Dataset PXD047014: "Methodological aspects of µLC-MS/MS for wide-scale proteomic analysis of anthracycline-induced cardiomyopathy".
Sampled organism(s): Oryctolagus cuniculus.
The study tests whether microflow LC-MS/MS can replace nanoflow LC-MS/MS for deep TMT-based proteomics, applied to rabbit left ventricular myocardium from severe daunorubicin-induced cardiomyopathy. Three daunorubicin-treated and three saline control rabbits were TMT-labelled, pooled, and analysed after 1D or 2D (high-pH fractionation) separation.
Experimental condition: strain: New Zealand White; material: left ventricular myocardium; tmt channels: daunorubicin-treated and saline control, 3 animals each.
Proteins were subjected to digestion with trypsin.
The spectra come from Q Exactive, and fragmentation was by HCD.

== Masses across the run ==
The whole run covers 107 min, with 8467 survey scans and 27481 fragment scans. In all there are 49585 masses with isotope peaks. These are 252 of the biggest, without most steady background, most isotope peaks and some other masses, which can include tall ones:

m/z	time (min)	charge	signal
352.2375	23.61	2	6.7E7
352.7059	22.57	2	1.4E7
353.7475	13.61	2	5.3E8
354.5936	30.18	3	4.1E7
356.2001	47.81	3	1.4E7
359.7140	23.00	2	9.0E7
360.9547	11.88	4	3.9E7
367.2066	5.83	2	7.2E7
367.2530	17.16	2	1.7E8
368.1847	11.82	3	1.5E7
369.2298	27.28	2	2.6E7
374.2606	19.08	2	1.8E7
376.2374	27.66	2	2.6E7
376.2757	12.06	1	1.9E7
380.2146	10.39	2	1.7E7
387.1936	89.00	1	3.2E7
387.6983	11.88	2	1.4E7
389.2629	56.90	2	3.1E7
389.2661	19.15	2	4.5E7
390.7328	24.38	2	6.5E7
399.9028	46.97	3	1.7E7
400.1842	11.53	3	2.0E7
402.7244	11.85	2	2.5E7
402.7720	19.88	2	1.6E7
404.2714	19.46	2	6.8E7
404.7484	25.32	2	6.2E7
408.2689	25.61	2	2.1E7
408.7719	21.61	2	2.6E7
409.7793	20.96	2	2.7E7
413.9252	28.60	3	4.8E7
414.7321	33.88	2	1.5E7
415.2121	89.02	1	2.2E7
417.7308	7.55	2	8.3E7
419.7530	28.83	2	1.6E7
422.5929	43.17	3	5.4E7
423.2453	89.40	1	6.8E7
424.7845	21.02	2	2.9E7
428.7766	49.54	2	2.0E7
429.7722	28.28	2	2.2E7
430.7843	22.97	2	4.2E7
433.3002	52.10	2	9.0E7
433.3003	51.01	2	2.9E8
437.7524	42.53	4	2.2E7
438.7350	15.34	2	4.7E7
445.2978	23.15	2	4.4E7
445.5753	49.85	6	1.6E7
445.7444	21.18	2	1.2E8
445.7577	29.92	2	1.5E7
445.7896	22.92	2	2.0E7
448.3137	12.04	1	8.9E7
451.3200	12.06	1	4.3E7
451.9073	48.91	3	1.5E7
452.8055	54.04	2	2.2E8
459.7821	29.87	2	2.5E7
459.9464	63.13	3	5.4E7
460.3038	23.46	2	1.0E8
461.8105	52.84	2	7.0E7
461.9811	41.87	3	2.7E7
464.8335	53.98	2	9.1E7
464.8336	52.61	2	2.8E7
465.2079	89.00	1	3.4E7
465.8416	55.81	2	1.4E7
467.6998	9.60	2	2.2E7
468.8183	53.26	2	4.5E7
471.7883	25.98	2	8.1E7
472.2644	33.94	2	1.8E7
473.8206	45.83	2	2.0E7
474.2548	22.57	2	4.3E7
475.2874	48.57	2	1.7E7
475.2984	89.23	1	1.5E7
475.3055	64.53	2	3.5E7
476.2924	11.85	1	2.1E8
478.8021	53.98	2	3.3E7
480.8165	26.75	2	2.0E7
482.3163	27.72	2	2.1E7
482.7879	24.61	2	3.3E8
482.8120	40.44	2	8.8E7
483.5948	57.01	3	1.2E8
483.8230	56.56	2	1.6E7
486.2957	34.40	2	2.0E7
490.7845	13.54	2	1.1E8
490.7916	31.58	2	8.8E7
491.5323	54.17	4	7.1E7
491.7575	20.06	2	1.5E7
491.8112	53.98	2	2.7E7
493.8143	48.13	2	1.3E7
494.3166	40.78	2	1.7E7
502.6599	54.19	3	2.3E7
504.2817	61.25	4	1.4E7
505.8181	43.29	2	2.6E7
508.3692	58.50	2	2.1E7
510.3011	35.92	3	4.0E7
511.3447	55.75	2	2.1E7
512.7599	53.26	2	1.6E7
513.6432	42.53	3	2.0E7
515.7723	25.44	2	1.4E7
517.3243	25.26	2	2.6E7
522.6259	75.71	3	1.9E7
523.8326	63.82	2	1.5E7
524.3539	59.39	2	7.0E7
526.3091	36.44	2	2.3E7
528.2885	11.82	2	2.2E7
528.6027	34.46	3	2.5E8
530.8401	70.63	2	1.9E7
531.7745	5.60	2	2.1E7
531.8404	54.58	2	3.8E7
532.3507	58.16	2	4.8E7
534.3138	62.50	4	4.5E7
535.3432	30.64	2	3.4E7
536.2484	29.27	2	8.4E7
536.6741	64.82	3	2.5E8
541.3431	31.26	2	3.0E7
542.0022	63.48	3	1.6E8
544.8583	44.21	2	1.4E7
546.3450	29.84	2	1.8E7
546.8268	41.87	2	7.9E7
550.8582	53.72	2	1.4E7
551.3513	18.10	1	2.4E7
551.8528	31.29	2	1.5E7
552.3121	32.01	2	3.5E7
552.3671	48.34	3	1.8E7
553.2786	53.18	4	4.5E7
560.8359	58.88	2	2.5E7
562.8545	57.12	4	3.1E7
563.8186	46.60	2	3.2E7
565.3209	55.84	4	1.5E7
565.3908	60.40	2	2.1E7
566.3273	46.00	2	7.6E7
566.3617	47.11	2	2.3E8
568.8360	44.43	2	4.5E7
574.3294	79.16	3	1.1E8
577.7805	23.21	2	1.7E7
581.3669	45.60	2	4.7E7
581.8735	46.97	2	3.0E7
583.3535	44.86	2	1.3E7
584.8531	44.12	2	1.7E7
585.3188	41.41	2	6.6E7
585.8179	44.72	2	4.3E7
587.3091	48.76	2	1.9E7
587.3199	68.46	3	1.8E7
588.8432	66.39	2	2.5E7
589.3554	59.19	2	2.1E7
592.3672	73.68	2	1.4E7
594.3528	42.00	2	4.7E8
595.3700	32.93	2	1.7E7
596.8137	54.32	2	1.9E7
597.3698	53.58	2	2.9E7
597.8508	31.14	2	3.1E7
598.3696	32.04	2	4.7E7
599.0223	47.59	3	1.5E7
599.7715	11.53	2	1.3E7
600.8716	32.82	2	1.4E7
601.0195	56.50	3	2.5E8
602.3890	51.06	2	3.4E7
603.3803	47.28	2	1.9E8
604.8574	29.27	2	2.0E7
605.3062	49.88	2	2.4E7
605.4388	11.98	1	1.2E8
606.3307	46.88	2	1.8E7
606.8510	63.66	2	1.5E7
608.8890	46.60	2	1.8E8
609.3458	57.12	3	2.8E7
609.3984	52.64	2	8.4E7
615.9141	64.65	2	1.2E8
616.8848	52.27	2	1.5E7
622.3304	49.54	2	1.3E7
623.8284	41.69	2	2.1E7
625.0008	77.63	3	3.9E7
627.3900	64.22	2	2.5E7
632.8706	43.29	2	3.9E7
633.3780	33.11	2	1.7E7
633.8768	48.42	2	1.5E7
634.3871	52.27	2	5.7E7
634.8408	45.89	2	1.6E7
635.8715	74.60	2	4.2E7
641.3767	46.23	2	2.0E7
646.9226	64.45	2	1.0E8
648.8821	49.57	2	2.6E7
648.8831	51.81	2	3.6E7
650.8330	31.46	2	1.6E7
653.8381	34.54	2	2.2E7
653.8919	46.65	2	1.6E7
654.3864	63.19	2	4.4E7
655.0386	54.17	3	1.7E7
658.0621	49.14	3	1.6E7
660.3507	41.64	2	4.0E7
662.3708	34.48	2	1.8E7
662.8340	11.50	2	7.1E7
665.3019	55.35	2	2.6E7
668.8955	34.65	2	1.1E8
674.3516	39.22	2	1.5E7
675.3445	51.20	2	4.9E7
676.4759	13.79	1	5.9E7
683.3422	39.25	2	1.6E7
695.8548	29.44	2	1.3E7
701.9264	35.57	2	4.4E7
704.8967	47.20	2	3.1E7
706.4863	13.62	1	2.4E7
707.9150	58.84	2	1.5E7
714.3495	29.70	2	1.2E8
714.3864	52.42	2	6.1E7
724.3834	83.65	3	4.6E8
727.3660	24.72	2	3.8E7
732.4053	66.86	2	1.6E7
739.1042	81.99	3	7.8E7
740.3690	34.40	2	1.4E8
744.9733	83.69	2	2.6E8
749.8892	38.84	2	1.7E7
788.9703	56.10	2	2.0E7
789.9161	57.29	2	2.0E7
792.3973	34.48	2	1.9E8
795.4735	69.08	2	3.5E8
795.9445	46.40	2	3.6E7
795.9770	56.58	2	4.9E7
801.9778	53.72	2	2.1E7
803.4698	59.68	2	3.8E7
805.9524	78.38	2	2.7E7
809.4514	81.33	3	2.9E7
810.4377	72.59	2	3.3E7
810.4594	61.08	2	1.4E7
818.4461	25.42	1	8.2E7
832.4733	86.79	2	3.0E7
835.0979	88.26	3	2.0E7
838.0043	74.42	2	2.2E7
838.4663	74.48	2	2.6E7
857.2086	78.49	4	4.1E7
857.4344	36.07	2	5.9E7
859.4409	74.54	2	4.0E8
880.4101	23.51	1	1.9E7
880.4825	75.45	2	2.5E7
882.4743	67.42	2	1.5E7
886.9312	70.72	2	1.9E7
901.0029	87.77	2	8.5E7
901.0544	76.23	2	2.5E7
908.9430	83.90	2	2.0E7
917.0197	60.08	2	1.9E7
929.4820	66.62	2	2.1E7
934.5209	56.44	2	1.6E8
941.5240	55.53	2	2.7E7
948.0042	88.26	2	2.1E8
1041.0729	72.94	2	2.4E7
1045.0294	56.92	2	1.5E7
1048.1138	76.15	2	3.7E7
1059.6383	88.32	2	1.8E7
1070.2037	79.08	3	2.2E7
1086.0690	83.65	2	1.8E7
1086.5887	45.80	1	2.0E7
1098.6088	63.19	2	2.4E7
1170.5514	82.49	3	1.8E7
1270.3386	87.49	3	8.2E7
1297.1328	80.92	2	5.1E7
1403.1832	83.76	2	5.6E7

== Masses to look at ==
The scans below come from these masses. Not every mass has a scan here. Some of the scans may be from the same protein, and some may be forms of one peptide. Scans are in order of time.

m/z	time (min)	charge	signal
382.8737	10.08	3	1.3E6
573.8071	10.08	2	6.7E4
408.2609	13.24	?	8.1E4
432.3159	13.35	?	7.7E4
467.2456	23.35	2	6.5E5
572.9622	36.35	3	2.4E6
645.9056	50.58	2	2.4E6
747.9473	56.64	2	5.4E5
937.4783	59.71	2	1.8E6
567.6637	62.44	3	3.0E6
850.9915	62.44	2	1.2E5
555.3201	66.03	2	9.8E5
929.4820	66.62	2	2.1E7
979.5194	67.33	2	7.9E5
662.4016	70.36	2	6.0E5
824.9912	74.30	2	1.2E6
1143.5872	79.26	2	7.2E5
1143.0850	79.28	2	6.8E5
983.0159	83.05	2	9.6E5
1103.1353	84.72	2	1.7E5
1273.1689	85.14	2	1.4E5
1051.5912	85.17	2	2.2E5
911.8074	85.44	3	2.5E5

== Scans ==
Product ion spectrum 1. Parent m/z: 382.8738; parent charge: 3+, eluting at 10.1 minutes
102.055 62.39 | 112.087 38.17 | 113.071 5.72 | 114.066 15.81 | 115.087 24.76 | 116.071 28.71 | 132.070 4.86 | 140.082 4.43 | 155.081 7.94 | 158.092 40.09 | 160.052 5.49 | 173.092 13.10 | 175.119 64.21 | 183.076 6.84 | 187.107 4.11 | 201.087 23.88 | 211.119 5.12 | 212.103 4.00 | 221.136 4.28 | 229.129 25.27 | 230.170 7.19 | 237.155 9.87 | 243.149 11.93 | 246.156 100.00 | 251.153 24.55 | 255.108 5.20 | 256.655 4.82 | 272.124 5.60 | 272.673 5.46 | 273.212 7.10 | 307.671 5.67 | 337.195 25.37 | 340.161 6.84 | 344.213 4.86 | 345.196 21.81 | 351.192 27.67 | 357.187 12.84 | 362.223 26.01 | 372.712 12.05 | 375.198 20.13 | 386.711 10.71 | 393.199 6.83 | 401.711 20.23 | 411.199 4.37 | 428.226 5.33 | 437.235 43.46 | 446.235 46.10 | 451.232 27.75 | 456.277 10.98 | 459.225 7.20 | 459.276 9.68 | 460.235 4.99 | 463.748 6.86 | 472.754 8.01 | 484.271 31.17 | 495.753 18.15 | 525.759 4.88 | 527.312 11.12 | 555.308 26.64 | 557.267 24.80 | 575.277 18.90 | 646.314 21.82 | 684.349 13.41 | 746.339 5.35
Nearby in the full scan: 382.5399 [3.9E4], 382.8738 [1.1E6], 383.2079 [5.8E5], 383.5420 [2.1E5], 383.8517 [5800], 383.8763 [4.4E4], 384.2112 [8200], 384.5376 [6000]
Suggested sequence: [+229.1629]-DRAEAEAR
Probability: 99%
From: Myosin-9 (MYH9, G1SL68)
Assignments: 175.12 y1 +R, 246.16 y2 +A, 375.20 y3 +E, 446.24 y4 +A, 575.28 y5 +E, 646.31 y6 +A, 401.71 y7++ +R, 345.20 b1 +[+229.1629]-D, 251.15 b2++ +R, 351.19 b4++ +AE, 386.71 b5++ +A, 451.23 b6++ +E, 158.09 y1-NH3, 229.13 y2-NH3, 357.19 y3-H2O, 428.23 y4-H2O, 557.27 y5-H2O, 393.20 y7-NH3++, 484.27 b2-NH3, 555.31 b3-NH3, 684.35 b4-NH3, 173.09 internal-AE-CO, 183.08 internal-AE-H2O, 201.09 internal-AE, 272.12 internal-AEA, 102.06 immonium E, 112.09 immonium R-NH3, 230.17 tag ion

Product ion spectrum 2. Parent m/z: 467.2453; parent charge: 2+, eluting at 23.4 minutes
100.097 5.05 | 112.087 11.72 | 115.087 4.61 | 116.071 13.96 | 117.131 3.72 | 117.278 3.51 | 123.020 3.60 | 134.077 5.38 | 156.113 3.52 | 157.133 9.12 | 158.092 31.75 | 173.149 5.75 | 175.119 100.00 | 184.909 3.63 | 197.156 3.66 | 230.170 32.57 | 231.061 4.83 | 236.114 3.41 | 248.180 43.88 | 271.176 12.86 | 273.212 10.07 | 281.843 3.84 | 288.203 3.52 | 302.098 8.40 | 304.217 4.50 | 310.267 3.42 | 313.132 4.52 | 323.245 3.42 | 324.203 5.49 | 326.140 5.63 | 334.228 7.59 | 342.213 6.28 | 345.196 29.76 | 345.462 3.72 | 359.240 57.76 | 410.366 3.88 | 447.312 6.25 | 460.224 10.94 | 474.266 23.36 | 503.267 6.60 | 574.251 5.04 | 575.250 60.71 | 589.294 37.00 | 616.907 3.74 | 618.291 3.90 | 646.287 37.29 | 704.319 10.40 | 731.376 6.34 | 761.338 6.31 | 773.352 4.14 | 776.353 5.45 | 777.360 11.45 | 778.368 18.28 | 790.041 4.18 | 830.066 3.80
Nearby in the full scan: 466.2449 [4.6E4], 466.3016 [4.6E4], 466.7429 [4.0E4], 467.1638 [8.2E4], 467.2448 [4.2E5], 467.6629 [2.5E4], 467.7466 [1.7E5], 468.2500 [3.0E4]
Suggested sequence: QALM[+15.9949]DAIR
Probability: 90%
From: Cordon-bleu WH2 repeat protein (COBL, U3KMY8)
Assignments: 175.12 y1 +R, 288.20 y2 +I, 359.24 y3 +A, 474.27 y4 +D, 460.22 b4, 575.25 b5 +D, 646.29 b6 +A, 158.09 y1-NH3, 271.18 y2-NH3, 342.21 y3-NH3, 618.29 a6, 112.09 immonium R-NH3

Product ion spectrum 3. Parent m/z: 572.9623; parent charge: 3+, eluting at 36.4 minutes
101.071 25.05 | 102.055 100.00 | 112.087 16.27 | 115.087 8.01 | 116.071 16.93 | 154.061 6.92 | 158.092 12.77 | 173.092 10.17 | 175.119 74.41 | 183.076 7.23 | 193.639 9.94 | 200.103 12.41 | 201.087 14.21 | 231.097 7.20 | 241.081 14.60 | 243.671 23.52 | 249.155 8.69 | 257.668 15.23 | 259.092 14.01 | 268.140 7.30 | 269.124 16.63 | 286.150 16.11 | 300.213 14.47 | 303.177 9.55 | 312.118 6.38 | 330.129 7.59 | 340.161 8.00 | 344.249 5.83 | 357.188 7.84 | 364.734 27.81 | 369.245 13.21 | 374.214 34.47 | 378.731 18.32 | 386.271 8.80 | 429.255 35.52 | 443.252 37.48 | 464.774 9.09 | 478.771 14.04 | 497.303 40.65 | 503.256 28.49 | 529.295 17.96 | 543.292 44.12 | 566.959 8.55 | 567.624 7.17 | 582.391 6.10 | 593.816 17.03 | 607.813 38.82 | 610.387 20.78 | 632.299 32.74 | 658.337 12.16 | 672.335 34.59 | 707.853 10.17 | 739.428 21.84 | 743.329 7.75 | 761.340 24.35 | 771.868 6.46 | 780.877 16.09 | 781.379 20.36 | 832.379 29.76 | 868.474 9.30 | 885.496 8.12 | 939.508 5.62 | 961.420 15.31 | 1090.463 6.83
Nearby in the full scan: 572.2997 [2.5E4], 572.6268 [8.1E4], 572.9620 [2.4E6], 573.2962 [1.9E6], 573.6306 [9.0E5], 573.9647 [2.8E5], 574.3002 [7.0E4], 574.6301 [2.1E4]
Suggested sequence: [+229.1629]-RQLEEAEEEAQR
Probability: 99%
From: Myosin-9 (MYH9, G1SL68)
Assignments: 175.12 y1 +R, 303.18 y2 +Q, 374.21 y3 +A, 503.26 y4 +E, 632.30 y5 +E, 761.34 y6 +E, 832.38 y7 +A, 961.42 y8 +E, 1090.46 y9 +E, 386.27 b1 +[+229.1629]-R, 193.64 b1++, 257.67 b2++ +Q, 378.73 b4++ +LE, 885.50 b5 +E, 443.25 b5++, 478.77 b6++ +A, 543.29 b7++ +E, 607.81 b8++ +E, 672.34 b9++ +E, 707.85 b10++ +A, 158.09 y1-NH3, 286.15 y2-NH3, 357.19 y3-NH3, 743.33 y6-H2O, 497.30 b2-NH3, 249.16 b2-NH3++, 610.39 b3-NH3, 739.43 b4-NH3, 868.47 b5-NH3, 939.51 b6-NH3, 566.96 parent-H2O+++, 173.09 internal-EA-CO, 183.08 internal-EA-H2O, 200.10 internal-AQ, 201.09 internal-EA, 231.10 internal-EE-CO, 241.08 internal-EE-H2O, 259.09 internal-EE, 312.12 internal-EEA-H2O, 330.13 internal-EEA, 101.07 immonium Q, 102.06 immonium E, 112.09 immonium R-NH3

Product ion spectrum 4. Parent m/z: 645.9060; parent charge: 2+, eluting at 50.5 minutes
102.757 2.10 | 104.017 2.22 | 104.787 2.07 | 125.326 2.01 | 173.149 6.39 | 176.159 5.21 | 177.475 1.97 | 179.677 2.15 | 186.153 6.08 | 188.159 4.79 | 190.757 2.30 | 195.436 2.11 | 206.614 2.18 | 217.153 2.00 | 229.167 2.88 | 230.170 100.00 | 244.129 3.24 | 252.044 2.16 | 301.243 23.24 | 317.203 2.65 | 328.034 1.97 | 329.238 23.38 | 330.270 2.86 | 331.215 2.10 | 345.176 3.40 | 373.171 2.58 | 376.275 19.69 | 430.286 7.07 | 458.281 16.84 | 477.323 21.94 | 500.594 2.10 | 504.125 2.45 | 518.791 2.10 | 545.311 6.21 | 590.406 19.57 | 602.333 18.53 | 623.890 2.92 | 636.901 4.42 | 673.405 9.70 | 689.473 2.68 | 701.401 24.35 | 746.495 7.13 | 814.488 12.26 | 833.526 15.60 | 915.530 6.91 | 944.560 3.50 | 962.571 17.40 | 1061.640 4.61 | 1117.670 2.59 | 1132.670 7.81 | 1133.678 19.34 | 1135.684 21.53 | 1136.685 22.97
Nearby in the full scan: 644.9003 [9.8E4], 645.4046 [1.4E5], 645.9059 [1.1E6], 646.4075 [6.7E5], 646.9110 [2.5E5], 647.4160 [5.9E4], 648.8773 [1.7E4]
Suggested sequence: [+229.1629]-VESGVLTK[+229.1629]
Probability: 99%
From: Ig mu chain C region secreted form (P03988)
Assignments: 376.28 y1 +K[+229.1629], 477.32 y2 +T, 590.41 y3 +L, 689.47 y4 +V, 746.50 y5 +G, 833.53 y6 +S, 962.57 y7 +E, 329.24 b1 +[+229.1629]-V, 458.28 b2 +E, 545.31 b3 +S, 602.33 b4 +G, 701.40 b5 +V, 814.49 b6 +L, 915.53 b7 +T, 944.56 y7-H2O, 301.24 a1, 430.29 a2, 673.41 a5, 636.90 parent-H2O++, 244.13 internal-SGV, 373.17 internal-ESGV, 230.17 tag ion

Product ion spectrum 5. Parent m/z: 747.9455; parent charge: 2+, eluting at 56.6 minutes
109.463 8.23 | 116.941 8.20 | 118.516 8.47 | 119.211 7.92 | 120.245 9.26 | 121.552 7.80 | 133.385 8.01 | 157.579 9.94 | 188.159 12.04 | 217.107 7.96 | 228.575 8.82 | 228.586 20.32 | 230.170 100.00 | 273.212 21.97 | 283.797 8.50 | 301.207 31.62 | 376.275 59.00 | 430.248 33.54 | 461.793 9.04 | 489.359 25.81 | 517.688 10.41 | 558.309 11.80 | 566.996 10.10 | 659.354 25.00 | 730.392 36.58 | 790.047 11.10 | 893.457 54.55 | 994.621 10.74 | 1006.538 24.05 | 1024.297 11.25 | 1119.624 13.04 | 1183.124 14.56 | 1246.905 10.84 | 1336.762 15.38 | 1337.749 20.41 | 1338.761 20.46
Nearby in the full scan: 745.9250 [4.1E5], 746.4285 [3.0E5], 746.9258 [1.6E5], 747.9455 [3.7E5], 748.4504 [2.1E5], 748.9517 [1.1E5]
Suggested sequence: [+229.1629]-AEAGTAYIIK[+229.1629]
Probability: 90%
From: Protein phosphatase 1 regulatory subunit 3A (PPP1R3A, Q00756)
Assignments: 376.28 y1 +K[+229.1629], 489.36 y2 +I, 994.62 y7, 301.21 b1 +[+229.1629]-A, 430.25 b2 +E, 558.31 b4 +AG, 659.35 b5 +T, 730.39 b6 +A, 893.46 b7 +Y, 1006.54 b8 +I, 1119.62 b9 +I, 273.21 a1, 230.17 tag ion

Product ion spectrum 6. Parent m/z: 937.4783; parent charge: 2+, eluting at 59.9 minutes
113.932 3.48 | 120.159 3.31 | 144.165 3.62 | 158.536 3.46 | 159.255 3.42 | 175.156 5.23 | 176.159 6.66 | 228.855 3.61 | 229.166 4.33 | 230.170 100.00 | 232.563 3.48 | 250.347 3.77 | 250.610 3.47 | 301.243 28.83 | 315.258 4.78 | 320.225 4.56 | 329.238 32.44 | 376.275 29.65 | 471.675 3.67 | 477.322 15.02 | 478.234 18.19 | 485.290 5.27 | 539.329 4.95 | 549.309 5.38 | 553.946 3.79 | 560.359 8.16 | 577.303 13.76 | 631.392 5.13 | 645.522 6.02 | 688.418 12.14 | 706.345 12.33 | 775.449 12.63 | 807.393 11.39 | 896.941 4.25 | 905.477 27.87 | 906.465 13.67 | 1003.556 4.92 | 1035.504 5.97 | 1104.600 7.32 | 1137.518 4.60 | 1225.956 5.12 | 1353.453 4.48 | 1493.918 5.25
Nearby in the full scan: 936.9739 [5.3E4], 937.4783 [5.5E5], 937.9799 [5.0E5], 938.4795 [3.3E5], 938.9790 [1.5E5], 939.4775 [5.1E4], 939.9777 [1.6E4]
Suggested sequence: [+229.1629]-VC[+45.9877]VETVESGAM[+15.9949]TK[+229.1629]
Probability: 99%
From: Isocitrate dehydrogenase [NADP] (IDH2, A0A5F9DQ55)
Assignments: 376.28 y1 +K[+229.1629], 477.32 y2 +T, 329.24 b1 +[+229.1629]-V, 478.23 b2 +C[+45.9877], 577.30 b3 +V, 706.35 b4 +E, 807.39 b5 +T, 906.47 b6 +V, 1035.50 b7 +E, 560.36 y3-CH4SO, 631.39 y4-CH4SO, 688.42 y5-CH4SO, 775.45 y6-CH4SO, 1003.56 y8-CH4SO, 301.24 a1, 549.31 a3, 905.48 parent-CH4SO++, 230.17 tag ion

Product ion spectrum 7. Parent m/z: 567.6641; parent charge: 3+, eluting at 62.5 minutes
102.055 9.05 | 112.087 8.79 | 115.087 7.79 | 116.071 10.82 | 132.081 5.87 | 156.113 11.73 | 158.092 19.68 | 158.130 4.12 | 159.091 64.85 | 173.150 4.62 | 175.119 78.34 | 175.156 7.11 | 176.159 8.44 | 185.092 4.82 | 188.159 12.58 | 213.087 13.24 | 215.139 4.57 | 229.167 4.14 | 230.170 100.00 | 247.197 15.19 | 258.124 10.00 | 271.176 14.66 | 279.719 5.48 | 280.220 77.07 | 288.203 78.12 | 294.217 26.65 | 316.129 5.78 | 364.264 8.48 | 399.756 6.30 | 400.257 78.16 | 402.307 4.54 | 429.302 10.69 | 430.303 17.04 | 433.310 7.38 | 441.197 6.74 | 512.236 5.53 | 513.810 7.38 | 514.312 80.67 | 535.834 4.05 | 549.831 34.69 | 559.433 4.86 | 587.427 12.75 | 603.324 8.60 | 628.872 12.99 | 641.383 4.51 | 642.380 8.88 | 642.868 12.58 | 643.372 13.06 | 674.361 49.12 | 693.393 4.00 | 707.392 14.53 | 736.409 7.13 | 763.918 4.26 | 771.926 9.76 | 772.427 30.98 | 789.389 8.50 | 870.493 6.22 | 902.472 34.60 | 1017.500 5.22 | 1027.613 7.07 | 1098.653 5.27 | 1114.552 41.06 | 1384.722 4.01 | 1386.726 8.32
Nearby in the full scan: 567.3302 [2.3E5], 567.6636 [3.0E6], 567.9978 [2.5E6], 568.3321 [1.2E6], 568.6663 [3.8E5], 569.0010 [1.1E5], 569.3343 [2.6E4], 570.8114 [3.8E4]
Suggested sequence: [+229.1629]-K[+229.1629]PDIDAWELR
Probability: 99%
From: Cytochrome c oxidase subunit 5A, mitochondrial (COX5A, G1TZN7)
Assignments: 175.12 y1 +R, 288.20 y2 +L, 603.32 y4 +WE, 674.36 y5 +A, 789.39 y6 +D, 902.47 y7 +I, 1017.50 y8 +D, 1114.55 y9 +P, 587.43 b1 +[+229.1629]-K[+229.1629], 294.22 b1++, 400.26 b3++ +PD, 1027.61 b5 +ID, 514.31 b5++, 1098.65 b6 +A, 549.83 b6++, 642.87 b7++ +W, 707.39 b8++ +E, 158.09 y1-NH3, 271.18 y2-NH3, 559.43 a1, 185.09 internal-PD-CO, 213.09 internal-PD, 258.12 internal-AW, 316.13 internal-WE, 441.20 internal-PDID, 512.24 internal-PDIDA, 102.06 immonium E, 112.09 immonium R-NH3, 159.09 immonium W, 230.17 tag ion, 643.37 b7++ isotope

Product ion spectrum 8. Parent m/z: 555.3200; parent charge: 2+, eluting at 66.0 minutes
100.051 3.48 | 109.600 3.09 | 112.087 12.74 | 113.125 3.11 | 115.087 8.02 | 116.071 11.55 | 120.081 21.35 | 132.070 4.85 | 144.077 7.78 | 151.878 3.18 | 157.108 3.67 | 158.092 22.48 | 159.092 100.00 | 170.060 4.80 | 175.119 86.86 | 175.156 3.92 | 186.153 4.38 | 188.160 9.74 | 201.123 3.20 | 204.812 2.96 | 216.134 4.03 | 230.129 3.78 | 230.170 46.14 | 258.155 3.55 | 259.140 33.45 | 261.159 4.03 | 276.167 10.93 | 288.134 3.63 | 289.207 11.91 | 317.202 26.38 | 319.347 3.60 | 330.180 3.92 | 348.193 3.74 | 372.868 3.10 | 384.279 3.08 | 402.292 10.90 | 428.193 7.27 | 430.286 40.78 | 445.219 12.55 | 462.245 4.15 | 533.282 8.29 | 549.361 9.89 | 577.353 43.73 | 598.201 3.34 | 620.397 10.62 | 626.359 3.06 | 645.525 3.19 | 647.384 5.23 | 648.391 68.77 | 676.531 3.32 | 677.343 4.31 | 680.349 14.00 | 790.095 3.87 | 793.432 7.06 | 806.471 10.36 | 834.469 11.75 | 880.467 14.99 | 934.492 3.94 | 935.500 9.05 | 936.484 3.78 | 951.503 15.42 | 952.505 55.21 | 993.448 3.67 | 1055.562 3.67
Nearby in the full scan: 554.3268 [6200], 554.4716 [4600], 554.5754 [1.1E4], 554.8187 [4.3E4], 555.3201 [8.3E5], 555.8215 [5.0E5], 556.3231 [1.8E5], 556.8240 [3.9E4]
Suggested sequence: [+229.1629]-SIFAWTR
Probability: 99%
From: Isocitrate dehydrogenase [NADP] (IDH2, A0A5F9DQ55)
Assignments: 175.12 y1 +R, 276.17 y2 +T, 462.25 y3 +W, 533.28 y4 +A, 680.35 y5 +F, 793.43 y6 +I, 317.20 b1 +[+229.1629]-S, 430.29 b2 +I, 577.35 b3 +F, 648.39 b4 +A, 834.47 b5 +W, 157.11 y1-H2O, 158.09 y1-NH3, 258.16 y2-H2O, 259.14 y2-NH3, 445.22 y3-NH3, 289.21 a1, 402.29 a2, 549.36 a3, 620.40 a4, 806.47 a5, 261.16 internal-IF, 288.13 internal-WT, 112.09 immonium R-NH3, 120.08 immonium F, 159.09 immonium W, 230.17 tag ion

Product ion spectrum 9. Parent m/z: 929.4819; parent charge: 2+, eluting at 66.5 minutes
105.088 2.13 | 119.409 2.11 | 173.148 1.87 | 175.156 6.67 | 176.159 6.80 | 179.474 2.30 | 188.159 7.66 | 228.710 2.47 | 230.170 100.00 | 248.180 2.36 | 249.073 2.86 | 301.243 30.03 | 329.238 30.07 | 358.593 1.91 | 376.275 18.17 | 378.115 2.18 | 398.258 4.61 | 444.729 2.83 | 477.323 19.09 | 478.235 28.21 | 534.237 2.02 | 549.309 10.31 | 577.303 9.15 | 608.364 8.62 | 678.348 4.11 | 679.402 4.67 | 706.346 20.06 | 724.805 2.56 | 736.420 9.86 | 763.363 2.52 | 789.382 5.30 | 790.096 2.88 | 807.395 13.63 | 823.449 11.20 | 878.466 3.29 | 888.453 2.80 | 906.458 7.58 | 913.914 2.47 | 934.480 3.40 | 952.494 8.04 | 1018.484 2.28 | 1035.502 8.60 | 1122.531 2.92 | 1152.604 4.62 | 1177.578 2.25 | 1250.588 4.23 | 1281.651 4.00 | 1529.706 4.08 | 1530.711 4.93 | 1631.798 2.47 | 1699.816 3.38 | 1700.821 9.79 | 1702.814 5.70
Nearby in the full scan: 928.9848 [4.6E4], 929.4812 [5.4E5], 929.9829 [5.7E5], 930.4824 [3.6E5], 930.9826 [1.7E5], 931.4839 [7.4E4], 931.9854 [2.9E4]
Relative to scan 6, this peptide measures about 15.99 Da lighter. Recurring here: that scan's b2, b3, b4, b5, b6, b7, y1 and y2.
Suggested sequence: [+229.1629]-VC[+45.9877]VETVESGAMTK[+229.1629]
Probability: 99%
From: Isocitrate dehydrogenase [NADP] (IDH2, A0A5F9DQ55)
Assignments: 376.28 y1 +K[+229.1629], 477.32 y2 +T, 608.36 y3 +M, 679.40 y4 +A, 736.42 y5 +G, 823.45 y6 +S, 952.49 y7 +E, 1152.60 y9 +TV, 1281.65 y10 +E, 1529.71 y12 +C[+45.9877]V, 329.24 b1 +[+229.1629]-V, 478.24 b2 +C[+45.9877], 577.30 b3 +V, 706.35 b4 +E, 807.40 b5 +T, 906.46 b6 +V, 1035.50 b7 +E, 1122.53 b8 +S, 1250.59 b10 +GA, 934.48 y7-H2O, 789.38 b5-H2O, 888.45 b6-H2O, 301.24 a1, 549.31 a3, 678.35 a4, 878.47 a6, 249.07 internal-C[+45.9877]V, 378.12 internal-C[+45.9877]VE, 230.17 tag ion, 1530.71 y12 isotope

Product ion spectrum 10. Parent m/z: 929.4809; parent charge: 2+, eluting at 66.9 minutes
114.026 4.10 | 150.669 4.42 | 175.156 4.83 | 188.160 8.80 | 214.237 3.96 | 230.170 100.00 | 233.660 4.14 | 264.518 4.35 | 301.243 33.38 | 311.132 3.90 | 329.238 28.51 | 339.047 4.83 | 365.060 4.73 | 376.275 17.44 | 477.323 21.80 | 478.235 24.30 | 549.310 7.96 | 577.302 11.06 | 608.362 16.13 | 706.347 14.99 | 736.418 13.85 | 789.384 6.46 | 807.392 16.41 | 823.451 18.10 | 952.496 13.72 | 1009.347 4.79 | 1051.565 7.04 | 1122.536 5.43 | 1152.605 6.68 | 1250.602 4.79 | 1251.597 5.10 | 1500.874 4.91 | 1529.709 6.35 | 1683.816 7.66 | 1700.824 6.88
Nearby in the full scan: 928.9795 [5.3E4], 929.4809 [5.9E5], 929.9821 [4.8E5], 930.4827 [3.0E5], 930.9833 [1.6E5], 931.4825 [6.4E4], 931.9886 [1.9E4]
The same precursor as scan 9 and at about the same time. Shared peaks include that scan's y1, y2, y3, y5, y6, y7, y9 and y12.
Suggested sequence: [+229.1629]-VC[+45.9877]VETVESGAMTK[+229.1629]
Probability: 99%
From: Isocitrate dehydrogenase [NADP] (IDH2, A0A5F9DQ55)
Assignments: 376.28 y1 +K[+229.1629], 477.32 y2 +T, 608.36 y3 +M, 736.42 y5 +GA, 823.45 y6 +S, 952.50 y7 +E, 1051.57 y8 +V, 1152.61 y9 +T, 1529.71 y12 +C[+45.9877]VE, 329.24 b1 +[+229.1629]-V, 478.24 b2 +C[+45.9877], 577.30 b3 +V, 706.35 b4 +E, 807.39 b5 +T, 1122.54 b8 +VES, 1250.60 b10 +GA, 789.38 b5-H2O, 301.24 a1, 549.31 a3, 230.17 tag ion, 1251.60 b10 isotope

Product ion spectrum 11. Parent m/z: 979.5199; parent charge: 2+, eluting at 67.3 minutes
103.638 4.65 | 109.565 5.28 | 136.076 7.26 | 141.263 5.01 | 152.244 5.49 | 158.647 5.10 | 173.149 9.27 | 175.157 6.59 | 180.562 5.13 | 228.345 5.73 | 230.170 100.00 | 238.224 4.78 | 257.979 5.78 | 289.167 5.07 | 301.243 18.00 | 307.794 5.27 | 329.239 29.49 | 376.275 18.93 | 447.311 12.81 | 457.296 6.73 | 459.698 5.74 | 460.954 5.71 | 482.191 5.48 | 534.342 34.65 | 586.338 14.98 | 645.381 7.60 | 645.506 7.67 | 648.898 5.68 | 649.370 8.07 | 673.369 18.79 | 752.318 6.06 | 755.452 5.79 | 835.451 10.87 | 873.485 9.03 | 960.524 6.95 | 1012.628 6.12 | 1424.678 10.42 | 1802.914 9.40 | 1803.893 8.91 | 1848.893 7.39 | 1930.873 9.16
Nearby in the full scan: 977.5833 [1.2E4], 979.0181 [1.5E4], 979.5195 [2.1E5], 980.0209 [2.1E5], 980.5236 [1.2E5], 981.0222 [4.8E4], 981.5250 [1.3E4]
Suggested sequence: [+229.1629]-VQESLSSYWDSAK[+229.1629]
Probability: 99%
From: Apolipoprotein C-II (G1U2Q3)
Assignments: 376.28 y1 +K[+229.1629], 447.31 y2 +A, 534.34 y3 +S, 649.37 y4 +D, 835.45 y5 +W, 329.24 b1 +[+229.1629]-V, 457.30 b2 +Q, 586.34 b3 +E, 673.37 b4 +S, 873.49 b6 +LS, 960.52 b7 +S, 1424.68 b10 +YWD, 301.24 a1, 136.08 immonium Y, 230.17 tag ion

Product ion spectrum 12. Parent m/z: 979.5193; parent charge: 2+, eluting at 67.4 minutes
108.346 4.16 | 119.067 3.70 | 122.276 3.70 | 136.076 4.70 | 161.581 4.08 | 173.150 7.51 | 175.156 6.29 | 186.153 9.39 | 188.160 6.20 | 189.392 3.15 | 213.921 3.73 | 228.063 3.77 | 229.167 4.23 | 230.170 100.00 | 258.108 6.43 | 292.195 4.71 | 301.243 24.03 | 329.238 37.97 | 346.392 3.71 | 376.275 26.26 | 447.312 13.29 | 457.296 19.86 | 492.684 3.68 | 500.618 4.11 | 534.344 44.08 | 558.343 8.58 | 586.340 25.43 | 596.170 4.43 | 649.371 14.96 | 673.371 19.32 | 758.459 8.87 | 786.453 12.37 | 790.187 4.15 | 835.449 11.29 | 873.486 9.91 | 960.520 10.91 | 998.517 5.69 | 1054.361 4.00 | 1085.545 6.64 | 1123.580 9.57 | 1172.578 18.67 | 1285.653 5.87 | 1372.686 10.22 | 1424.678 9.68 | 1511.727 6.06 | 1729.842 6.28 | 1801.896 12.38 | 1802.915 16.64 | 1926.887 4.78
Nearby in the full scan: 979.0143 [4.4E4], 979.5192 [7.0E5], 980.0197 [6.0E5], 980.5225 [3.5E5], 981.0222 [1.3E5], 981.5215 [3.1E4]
The same precursor as scan 11 and at about the same time. The peaks in common include scan 11's b6, b7, b10, y1, y2, y3, y4 and y5.
Suggested sequence: [+229.1629]-VQESLSSYWDSAK[+229.1629]
Probability: 99%
From: Apolipoprotein C-II (G1U2Q3)
Assignments: 376.28 y1 +K[+229.1629], 447.31 y2 +A, 534.34 y3 +S, 649.37 y4 +D, 835.45 y5 +W, 998.52 y6 +Y, 1085.55 y7 +S, 1172.58 y8 +S, 1285.65 y9 +L, 1372.69 y10 +S, 329.24 b1 +[+229.1629]-V, 457.30 b2 +Q, 586.34 b3 +E, 673.37 b4 +S, 786.45 b5 +L, 873.49 b6 +S, 960.52 b7 +S, 1123.58 b8 +Y, 1424.68 b10 +WD, 1511.73 b11 +S, 301.24 a1, 558.34 a3, 758.46 a5, 258.11 internal-QE, 136.08 immonium Y, 230.17 tag ion

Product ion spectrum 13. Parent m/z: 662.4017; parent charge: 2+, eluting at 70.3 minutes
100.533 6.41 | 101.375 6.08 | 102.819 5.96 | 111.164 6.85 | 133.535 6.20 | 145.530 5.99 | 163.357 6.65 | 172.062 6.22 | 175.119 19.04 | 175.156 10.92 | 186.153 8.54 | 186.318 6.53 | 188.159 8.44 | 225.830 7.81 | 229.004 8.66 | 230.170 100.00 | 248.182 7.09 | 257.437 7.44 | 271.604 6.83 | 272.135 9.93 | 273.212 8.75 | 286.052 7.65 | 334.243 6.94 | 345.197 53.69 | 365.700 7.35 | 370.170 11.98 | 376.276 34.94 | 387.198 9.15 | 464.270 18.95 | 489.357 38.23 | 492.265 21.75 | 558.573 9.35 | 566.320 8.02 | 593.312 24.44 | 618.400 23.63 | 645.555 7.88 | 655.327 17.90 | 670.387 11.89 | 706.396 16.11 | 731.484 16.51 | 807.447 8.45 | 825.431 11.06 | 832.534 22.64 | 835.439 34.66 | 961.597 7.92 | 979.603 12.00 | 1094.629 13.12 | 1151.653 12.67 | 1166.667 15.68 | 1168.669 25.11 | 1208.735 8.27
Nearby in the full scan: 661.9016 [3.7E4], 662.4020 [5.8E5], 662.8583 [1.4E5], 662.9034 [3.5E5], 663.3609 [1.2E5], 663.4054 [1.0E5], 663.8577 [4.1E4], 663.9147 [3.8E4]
Suggested sequence: [+229.1629]-DFTLELK[+229.1629]
Probability: 99%
From: GB1/RHD3-type G domain-containing protein (LOC100347754, A0A5F9DKZ1)
Assignments: 376.28 y1 +K[+229.1629], 489.36 y2 +L, 618.40 y3 +E, 731.48 y4 +L, 832.53 y5 +T, 979.60 y6 +F, 345.20 b1 +[+229.1629]-D, 492.27 b2 +F, 593.31 b3 +T, 706.40 b4 +L, 835.44 b5 +E, 961.60 y6-H2O, 464.27 a2, 807.45 a5, 230.17 tag ion

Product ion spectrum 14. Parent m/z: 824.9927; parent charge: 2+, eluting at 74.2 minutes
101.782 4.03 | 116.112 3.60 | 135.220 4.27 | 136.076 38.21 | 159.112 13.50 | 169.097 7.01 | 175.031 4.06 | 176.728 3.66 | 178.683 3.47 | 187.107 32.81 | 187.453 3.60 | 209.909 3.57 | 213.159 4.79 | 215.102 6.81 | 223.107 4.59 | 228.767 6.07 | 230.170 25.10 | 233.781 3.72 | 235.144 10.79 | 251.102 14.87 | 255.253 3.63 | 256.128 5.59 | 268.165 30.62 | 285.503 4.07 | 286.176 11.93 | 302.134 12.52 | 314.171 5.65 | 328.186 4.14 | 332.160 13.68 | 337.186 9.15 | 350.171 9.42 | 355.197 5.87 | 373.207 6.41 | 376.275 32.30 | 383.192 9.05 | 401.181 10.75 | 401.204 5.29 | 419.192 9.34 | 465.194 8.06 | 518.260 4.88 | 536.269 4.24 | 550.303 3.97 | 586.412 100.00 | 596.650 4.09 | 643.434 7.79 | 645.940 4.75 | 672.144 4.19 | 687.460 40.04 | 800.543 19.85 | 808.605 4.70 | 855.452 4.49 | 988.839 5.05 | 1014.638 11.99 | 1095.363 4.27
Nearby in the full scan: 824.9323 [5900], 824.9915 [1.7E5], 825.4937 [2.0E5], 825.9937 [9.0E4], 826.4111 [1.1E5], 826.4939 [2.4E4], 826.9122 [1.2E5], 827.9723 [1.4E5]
Suggested sequence: VSVYSVDVITPLK[+229.1629]
Probability: 95%
From: Titin (Q28633)
Assignments: 376.28 y1 +K[+229.1629], 586.41 y3 +PL, 687.46 y4 +T, 800.54 y5 +I, 1014.64 y7 +DV, 187.11 b2 +VS, 286.18 b3 +V, 536.27 b5 +YS, 169.10 b2-H2O, 268.17 b3-H2O, 518.26 b5-H2O, 159.11 a2, 213.16 internal-VI, 215.10 internal-VD, 223.11 internal-YS-CO, 251.10 internal-YS, 302.13 internal-SVD, 314.17 internal-VDV, 328.19 internal-DVI, 332.16 internal-SVY-H2O, 350.17 internal-SVY, 401.20 internal-SVDV, 465.19 internal-YSVD, 136.08 immonium Y, 230.17 tag ion

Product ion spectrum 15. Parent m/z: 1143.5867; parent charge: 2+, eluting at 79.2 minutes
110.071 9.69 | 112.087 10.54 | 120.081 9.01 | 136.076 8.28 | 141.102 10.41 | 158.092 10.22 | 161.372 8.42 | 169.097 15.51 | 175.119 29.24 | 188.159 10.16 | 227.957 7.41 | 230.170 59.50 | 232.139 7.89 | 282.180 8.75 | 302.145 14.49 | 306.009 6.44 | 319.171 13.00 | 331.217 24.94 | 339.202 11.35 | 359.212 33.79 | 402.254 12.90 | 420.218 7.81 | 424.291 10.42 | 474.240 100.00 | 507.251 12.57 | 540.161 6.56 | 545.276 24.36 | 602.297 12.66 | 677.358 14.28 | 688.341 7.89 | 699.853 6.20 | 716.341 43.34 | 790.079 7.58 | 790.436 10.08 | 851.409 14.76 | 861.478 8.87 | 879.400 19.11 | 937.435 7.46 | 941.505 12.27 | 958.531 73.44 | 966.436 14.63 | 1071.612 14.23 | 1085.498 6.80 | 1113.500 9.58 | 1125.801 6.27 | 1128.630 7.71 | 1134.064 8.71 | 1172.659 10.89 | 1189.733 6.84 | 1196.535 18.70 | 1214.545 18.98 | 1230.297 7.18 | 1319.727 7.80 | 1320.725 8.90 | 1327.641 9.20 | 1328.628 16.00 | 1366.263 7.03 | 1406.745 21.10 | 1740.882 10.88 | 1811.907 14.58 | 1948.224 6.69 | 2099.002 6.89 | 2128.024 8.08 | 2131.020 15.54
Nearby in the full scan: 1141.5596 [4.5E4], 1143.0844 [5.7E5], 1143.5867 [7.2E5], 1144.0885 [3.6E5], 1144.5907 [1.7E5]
Suggested sequence: [+229.1629]-EDAGNYSFTIPALGLSTSGR with an M+1 precursor
Probability: 99%
From: Titin (Q28633)
Assignments: 175.12 y1 +R, 232.14 y2 +G, 319.17 y3 +S, 420.22 y4 +T, 507.25 y5 +S, 677.36 y7 +GL, 790.44 y8 +L, 861.48 y9 +A, 958.53 y10 +P, 1071.61 y11 +I, 1172.66 y12 +T, 1319.73 y13 +F, 1406.75 y14 +S, 1740.88 y17 +GNY, 1811.91 y18 +A, 359.21 b1 +[+229.1629]-E, 474.24 b2 +D, 545.28 b3 +A, 602.30 b4 +G, 716.34 b5 +N, 879.40 b6 +Y, 966.44 b7 +S, 1113.50 b8 +F, 1214.55 b9 +T, 1327.64 b10 +I, 158.09 y1-NH3, 302.15 y3-NH3, 941.51 y10-NH3, 1196.54 b9-H2O, 331.22 a1, 688.34 a5, 851.41 a6, 1134.06 parent-H2O++, 141.10 internal-PA-CO, 169.10 internal-PA, 282.18 internal-IPA, 339.20 internal-PALG, 112.09 immonium R-NH3, 120.08 immonium F, 136.08 immonium Y, 230.17 tag ion, 1320.73 y13 isotope

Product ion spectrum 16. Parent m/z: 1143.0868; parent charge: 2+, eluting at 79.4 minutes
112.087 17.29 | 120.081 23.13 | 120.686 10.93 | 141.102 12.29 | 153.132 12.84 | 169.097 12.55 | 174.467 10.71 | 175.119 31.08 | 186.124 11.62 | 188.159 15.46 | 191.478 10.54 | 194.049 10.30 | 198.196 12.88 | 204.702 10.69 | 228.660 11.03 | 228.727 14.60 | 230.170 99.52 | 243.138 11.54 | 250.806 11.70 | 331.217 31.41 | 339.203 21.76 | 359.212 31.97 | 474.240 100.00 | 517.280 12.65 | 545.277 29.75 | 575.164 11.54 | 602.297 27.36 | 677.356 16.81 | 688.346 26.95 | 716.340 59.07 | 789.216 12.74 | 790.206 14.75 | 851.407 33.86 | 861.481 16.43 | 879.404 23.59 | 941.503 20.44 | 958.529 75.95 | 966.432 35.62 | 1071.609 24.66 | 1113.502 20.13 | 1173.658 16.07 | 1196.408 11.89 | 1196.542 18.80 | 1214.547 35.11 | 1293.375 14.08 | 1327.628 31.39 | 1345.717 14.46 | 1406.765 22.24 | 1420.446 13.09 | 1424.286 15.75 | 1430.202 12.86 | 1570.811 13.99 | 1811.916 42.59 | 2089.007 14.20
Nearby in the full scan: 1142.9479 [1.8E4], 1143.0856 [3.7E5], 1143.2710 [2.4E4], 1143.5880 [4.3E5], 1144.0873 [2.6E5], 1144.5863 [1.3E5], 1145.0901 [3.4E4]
Suggested sequence: [+229.1629]-EDAGNYSFTIPALGLSTSGR
Probability: 99%
From: Titin (Q28633)
Assignments: 175.12 y1 +R, 677.36 y7, 861.48 y9 +AL, 958.53 y10 +P, 1071.61 y11 +I, 1406.77 y14 +SFT, 1811.92 y18, 359.21 b1 +[+229.1629]-E, 474.24 b2 +D, 545.28 b3 +A, 602.30 b4 +G, 716.34 b5 +N, 879.40 b6 +Y, 966.43 b7 +S, 1113.50 b8 +F, 1214.55 b9 +T, 1327.63 b10 +I, 941.50 y10-NH3, 1196.54 b9-H2O, 331.22 a1, 517.28 a3, 688.35 a5, 851.41 a6, 141.10 internal-PA-CO, 169.10 internal-PA, 339.20 internal-PALG, 112.09 immonium R-NH3, 120.08 immonium F, 230.17 tag ion

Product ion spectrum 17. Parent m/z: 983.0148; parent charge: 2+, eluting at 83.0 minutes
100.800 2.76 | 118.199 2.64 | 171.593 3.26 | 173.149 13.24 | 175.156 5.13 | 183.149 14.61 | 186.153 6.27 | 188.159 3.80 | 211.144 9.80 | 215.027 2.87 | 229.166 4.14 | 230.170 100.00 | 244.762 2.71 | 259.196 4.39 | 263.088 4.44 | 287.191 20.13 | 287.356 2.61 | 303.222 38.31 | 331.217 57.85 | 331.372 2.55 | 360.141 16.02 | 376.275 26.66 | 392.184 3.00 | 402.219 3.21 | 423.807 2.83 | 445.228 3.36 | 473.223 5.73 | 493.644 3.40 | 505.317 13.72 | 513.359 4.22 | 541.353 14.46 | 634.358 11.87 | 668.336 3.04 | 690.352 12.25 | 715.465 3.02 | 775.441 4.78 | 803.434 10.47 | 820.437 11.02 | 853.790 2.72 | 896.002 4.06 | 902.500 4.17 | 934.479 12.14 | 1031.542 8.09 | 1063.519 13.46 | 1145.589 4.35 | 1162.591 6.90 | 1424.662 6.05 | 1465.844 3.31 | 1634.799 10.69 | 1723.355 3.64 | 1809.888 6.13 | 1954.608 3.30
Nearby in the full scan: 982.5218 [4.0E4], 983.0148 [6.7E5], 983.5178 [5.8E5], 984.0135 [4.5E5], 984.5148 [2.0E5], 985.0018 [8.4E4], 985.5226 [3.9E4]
Suggested sequence: [+229.1629]-TPIC[+45.9877]LVENWEEK[+229.1629]
Probability: 99%
From: GB1/RHD3-type G domain-containing protein (LOC100347754, A0A5F9DKZ1)
Assignments: 376.28 y1 +K[+229.1629], 505.32 y2 +E, 634.36 y3 +E, 820.44 y4 +W, 934.48 y5 +N, 1063.52 y6 +E, 1162.59 y7 +V, 1424.66 y9 +C[+45.9877]L, 1634.80 y11 +PI, 331.22 b1 +[+229.1629]-T, 541.35 b3 +PI, 690.35 b4 +C[+45.9877], 803.43 b5 +L, 902.50 b6 +V, 1031.54 b7 +E, 1145.59 b8 +N, 303.22 a1, 513.36 a3, 775.44 a5, 183.15 internal-PI-CO, 211.14 internal-PI, 263.09 internal-IC[+45.9877], 360.14 internal-PIC[+45.9877], 473.22 internal-PIC[+45.9877]L, 230.17 tag ion

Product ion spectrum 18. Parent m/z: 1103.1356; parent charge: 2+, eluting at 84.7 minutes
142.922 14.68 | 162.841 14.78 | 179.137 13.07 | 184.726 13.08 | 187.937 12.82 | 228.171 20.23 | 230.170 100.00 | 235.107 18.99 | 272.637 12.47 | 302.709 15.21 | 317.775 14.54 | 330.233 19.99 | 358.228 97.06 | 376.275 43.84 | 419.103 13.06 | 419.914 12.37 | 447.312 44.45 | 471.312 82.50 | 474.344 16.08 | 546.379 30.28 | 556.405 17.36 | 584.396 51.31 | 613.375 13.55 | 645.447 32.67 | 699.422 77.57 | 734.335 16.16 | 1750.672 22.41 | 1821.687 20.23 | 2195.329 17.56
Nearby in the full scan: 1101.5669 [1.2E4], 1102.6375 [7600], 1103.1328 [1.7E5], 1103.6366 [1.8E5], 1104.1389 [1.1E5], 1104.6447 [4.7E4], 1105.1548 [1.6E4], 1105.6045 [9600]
Suggested sequence: [+229.1629]-QLIN[+0.9840]FTQELQDVVAK[+229.1629]
Probability: 90%
From: Titin (Q28633)
Assignments: 376.28 y1 +K[+229.1629], 447.31 y2 +A, 546.38 y3 +V, 645.45 y4 +V, 358.23 b1 +[+229.1629]-Q, 471.31 b2 +L, 584.40 b3 +I, 699.42 b4 +N[+0.9840], 330.23 a1, 556.41 a3, 230.17 tag ion

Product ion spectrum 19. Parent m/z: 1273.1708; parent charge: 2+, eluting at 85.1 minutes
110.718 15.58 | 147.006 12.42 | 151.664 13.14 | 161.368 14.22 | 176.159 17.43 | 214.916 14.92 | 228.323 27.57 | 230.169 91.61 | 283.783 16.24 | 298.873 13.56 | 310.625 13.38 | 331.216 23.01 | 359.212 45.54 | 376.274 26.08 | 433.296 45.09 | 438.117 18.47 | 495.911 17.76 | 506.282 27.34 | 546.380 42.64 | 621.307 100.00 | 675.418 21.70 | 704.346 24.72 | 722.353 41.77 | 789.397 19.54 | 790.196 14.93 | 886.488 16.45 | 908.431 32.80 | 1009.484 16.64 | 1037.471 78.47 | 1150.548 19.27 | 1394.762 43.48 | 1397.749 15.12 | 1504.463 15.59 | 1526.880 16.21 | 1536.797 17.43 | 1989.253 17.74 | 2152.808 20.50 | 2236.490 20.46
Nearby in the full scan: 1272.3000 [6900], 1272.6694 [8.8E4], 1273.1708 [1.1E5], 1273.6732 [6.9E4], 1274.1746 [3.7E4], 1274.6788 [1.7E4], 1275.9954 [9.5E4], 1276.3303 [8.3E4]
Suggested sequence: [+229.1629]-EFDTWELPSVSTTFELGK[+229.1629] with an M+1 precursor
Probability: 99%
From: Protein phosphatase 1 regulatory subunit 3A (PPP1R3A, Q00756)
Assignments: 376.27 y1 +K[+229.1629], 433.30 y2 +G, 546.38 y3 +L, 675.42 y4 +E, 1394.76 y11, 359.21 b1 +[+229.1629]-E, 506.28 b2 +F, 621.31 b3 +D, 722.35 b4 +T, 908.43 b5 +W, 1037.47 b6 +E, 1150.55 b7 +L, 704.35 b4-H2O, 331.22 a1, 1009.48 a6, 230.17 tag ion

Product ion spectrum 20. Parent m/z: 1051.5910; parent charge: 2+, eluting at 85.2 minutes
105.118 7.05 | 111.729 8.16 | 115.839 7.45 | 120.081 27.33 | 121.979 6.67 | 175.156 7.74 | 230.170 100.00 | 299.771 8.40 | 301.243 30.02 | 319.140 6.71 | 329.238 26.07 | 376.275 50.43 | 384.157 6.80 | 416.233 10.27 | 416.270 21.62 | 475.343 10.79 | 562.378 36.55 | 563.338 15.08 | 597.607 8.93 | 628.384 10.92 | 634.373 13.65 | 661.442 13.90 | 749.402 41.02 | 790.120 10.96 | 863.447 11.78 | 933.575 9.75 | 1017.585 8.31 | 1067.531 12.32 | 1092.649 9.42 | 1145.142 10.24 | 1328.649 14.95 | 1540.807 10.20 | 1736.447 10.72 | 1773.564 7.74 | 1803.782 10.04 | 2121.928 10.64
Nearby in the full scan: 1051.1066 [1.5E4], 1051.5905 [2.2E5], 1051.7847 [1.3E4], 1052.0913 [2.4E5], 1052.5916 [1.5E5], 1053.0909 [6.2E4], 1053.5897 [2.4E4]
Suggested sequence: [+229.1629]-VSFADNFGFNLVSVK[+229.1629]
Probability: 99%
From: Protein phosphatase 1 regulatory subunit 3A (PPP1R3A, Q00756)
Assignments: 376.28 y1 +K[+229.1629], 475.34 y2 +V, 562.38 y3 +S, 661.44 y4 +V, 1092.65 y8, 329.24 b1 +[+229.1629]-V, 416.27 b2 +S, 563.34 b3 +F, 634.37 b4 +A, 749.40 b5 +D, 863.45 b6 +N, 1067.53 b8 +FG, 1328.65 b10 +FN, 1540.81 b12 +LV, 301.24 a1, 319.14 internal-NFG, 120.08 immonium F, 230.17 tag ion

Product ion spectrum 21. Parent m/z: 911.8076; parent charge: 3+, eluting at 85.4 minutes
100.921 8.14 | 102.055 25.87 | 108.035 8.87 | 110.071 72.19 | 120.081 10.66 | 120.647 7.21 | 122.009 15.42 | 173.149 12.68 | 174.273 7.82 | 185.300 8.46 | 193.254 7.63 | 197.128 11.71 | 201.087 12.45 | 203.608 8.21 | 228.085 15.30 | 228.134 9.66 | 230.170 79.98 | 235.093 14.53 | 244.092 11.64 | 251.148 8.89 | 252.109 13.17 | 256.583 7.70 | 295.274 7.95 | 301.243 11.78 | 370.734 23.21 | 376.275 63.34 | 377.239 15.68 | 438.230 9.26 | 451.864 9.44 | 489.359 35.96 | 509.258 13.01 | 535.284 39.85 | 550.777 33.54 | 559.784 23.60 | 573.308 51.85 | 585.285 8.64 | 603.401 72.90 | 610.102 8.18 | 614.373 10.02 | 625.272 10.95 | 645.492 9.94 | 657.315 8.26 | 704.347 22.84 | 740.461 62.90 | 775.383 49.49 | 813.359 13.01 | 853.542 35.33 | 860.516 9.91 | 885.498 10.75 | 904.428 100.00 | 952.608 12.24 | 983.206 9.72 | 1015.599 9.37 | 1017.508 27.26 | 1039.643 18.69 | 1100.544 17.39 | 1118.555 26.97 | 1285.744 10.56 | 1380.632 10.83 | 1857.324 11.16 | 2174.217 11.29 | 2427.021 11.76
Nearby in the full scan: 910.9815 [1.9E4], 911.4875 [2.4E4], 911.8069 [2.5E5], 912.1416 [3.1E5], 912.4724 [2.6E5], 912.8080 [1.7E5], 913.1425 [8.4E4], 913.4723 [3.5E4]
Suggested sequence: [+229.1629]-VEDMAELTC[+45.9877]LNEASVLHNLK[+229.1629]
Probability: 99%
From: Myosin-9 (MYH9, G1SL68)
Assignments: 376.28 y1 +K[+229.1629], 489.36 y2 +L, 603.40 y3 +N, 740.46 y4 +H, 370.73 y4++, 853.54 y5 +L, 952.61 y6 +V, 1039.64 y7 +S, 573.31 b3 +[+229.1629]-VED, 704.35 b4 +M, 775.38 b5 +A, 904.43 b6 +E, 1017.51 b7 +L, 1118.56 b8 +T, 1380.63 b10 +C[+45.9877]L, 1100.54 b8-H2O, 301.24 a1, 201.09 internal-AE, 228.13 internal-LN, 244.09 internal-NE, 251.15 internal-LH, 252.11 internal-HN, 102.06 immonium E, 110.07 immonium H, 230.17 tag ion

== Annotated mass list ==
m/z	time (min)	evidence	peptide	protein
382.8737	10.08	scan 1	[+229.1629]-DRAEAEAR	MYH9
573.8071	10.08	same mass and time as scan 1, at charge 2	[+229.1629]-DRAEAEAR	MYH9
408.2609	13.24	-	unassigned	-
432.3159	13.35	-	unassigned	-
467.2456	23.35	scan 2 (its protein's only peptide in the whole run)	QALM[+15.9949]DAIR	COBL (rests on one peptide)
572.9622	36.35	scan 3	[+229.1629]-RQLEEAEEEAQR	MYH9
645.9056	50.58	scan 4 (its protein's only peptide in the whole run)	[+229.1629]-VESGVLTK[+229.1629]	Ig mu chain C region secreted form (P03988) (rests on one peptide)
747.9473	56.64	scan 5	[+229.1629]-AEAGTAYIIK[+229.1629]	PPP1R3A
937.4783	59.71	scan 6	[+229.1629]-VC[+45.9877]VETVESGAM[+15.9949]TK[+229.1629]	IDH2
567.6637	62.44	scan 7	[+229.1629]-K[+229.1629]PDIDAWELR	COX5A
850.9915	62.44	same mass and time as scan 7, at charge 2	[+229.1629]-K[+229.1629]PDIDAWELR	COX5A
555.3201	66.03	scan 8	[+229.1629]-SIFAWTR	IDH2
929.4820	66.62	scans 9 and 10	[+229.1629]-VC[+45.9877]VETVESGAMTK[+229.1629]	IDH2
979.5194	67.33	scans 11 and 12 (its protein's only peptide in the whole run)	[+229.1629]-VQESLSSYWDSAK[+229.1629]	Apolipoprotein C-II (G1U2Q3) (rests on one peptide)
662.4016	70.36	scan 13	[+229.1629]-DFTLELK[+229.1629]	GB1/RHD3-type G domain-containing protein (A0A5F9DKZ1)
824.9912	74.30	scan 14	VSVYSVDVITPLK[+229.1629]	Titin (Q28633)
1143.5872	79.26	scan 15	[+229.1629]-EDAGNYSFTIPALGLSTSGR with an M+1 precursor	Titin (Q28633)
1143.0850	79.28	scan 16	[+229.1629]-EDAGNYSFTIPALGLSTSGR	Titin (Q28633)
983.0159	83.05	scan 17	[+229.1629]-TPIC[+45.9877]LVENWEEK[+229.1629]	GB1/RHD3-type G domain-containing protein (A0A5F9DKZ1)
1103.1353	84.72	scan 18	[+229.1629]-QLIN[+0.9840]FTQELQDVVAK[+229.1629]	Titin (Q28633)
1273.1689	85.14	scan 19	[+229.1629]-EFDTWELPSVSTTFELGK[+229.1629] with an M+1 precursor	PPP1R3A
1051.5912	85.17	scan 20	[+229.1629]-VSFADNFGFNLVSVK[+229.1629]	PPP1R3A
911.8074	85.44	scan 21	[+229.1629]-VEDMAELTC[+45.9877]LNEASVLHNLK[+229.1629]	MYH9

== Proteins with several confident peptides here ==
- Scans 1, 3 and 21: 3 peptides of Myosin-9 (MYH9, G1SL68). These scans cover residues 83-102, 1465-1472 and 1837-1848 of its 1920 residues.
- Scans 5, 19 and 20: 3 peptides of Protein phosphatase 1 regulatory subunit 3A (PPP1R3A, Q00756). These scans cover residues 66-98 and 724-733 of its 1109 residues.
- Scans 6, 8, 9 and 10: 2 peptides of Isocitrate dehydrogenase [NADP] (IDH2, A0A5F9DQ55). These scans cover residues 389-395 and 419-431 of its 470 residues.
- Scans 13 and 17: 2 peptides of GB1/RHD3-type G domain-containing protein (LOC100347754, A0A5F9DKZ1). These scans cover residues 37-48 and 210-216 of its 753 residues.
- Scans 14, 15, 16 and 18: 3 peptides of Titin (Q28633). These scans cover residues 899-913 and 1147-1179 of its 1802 residues.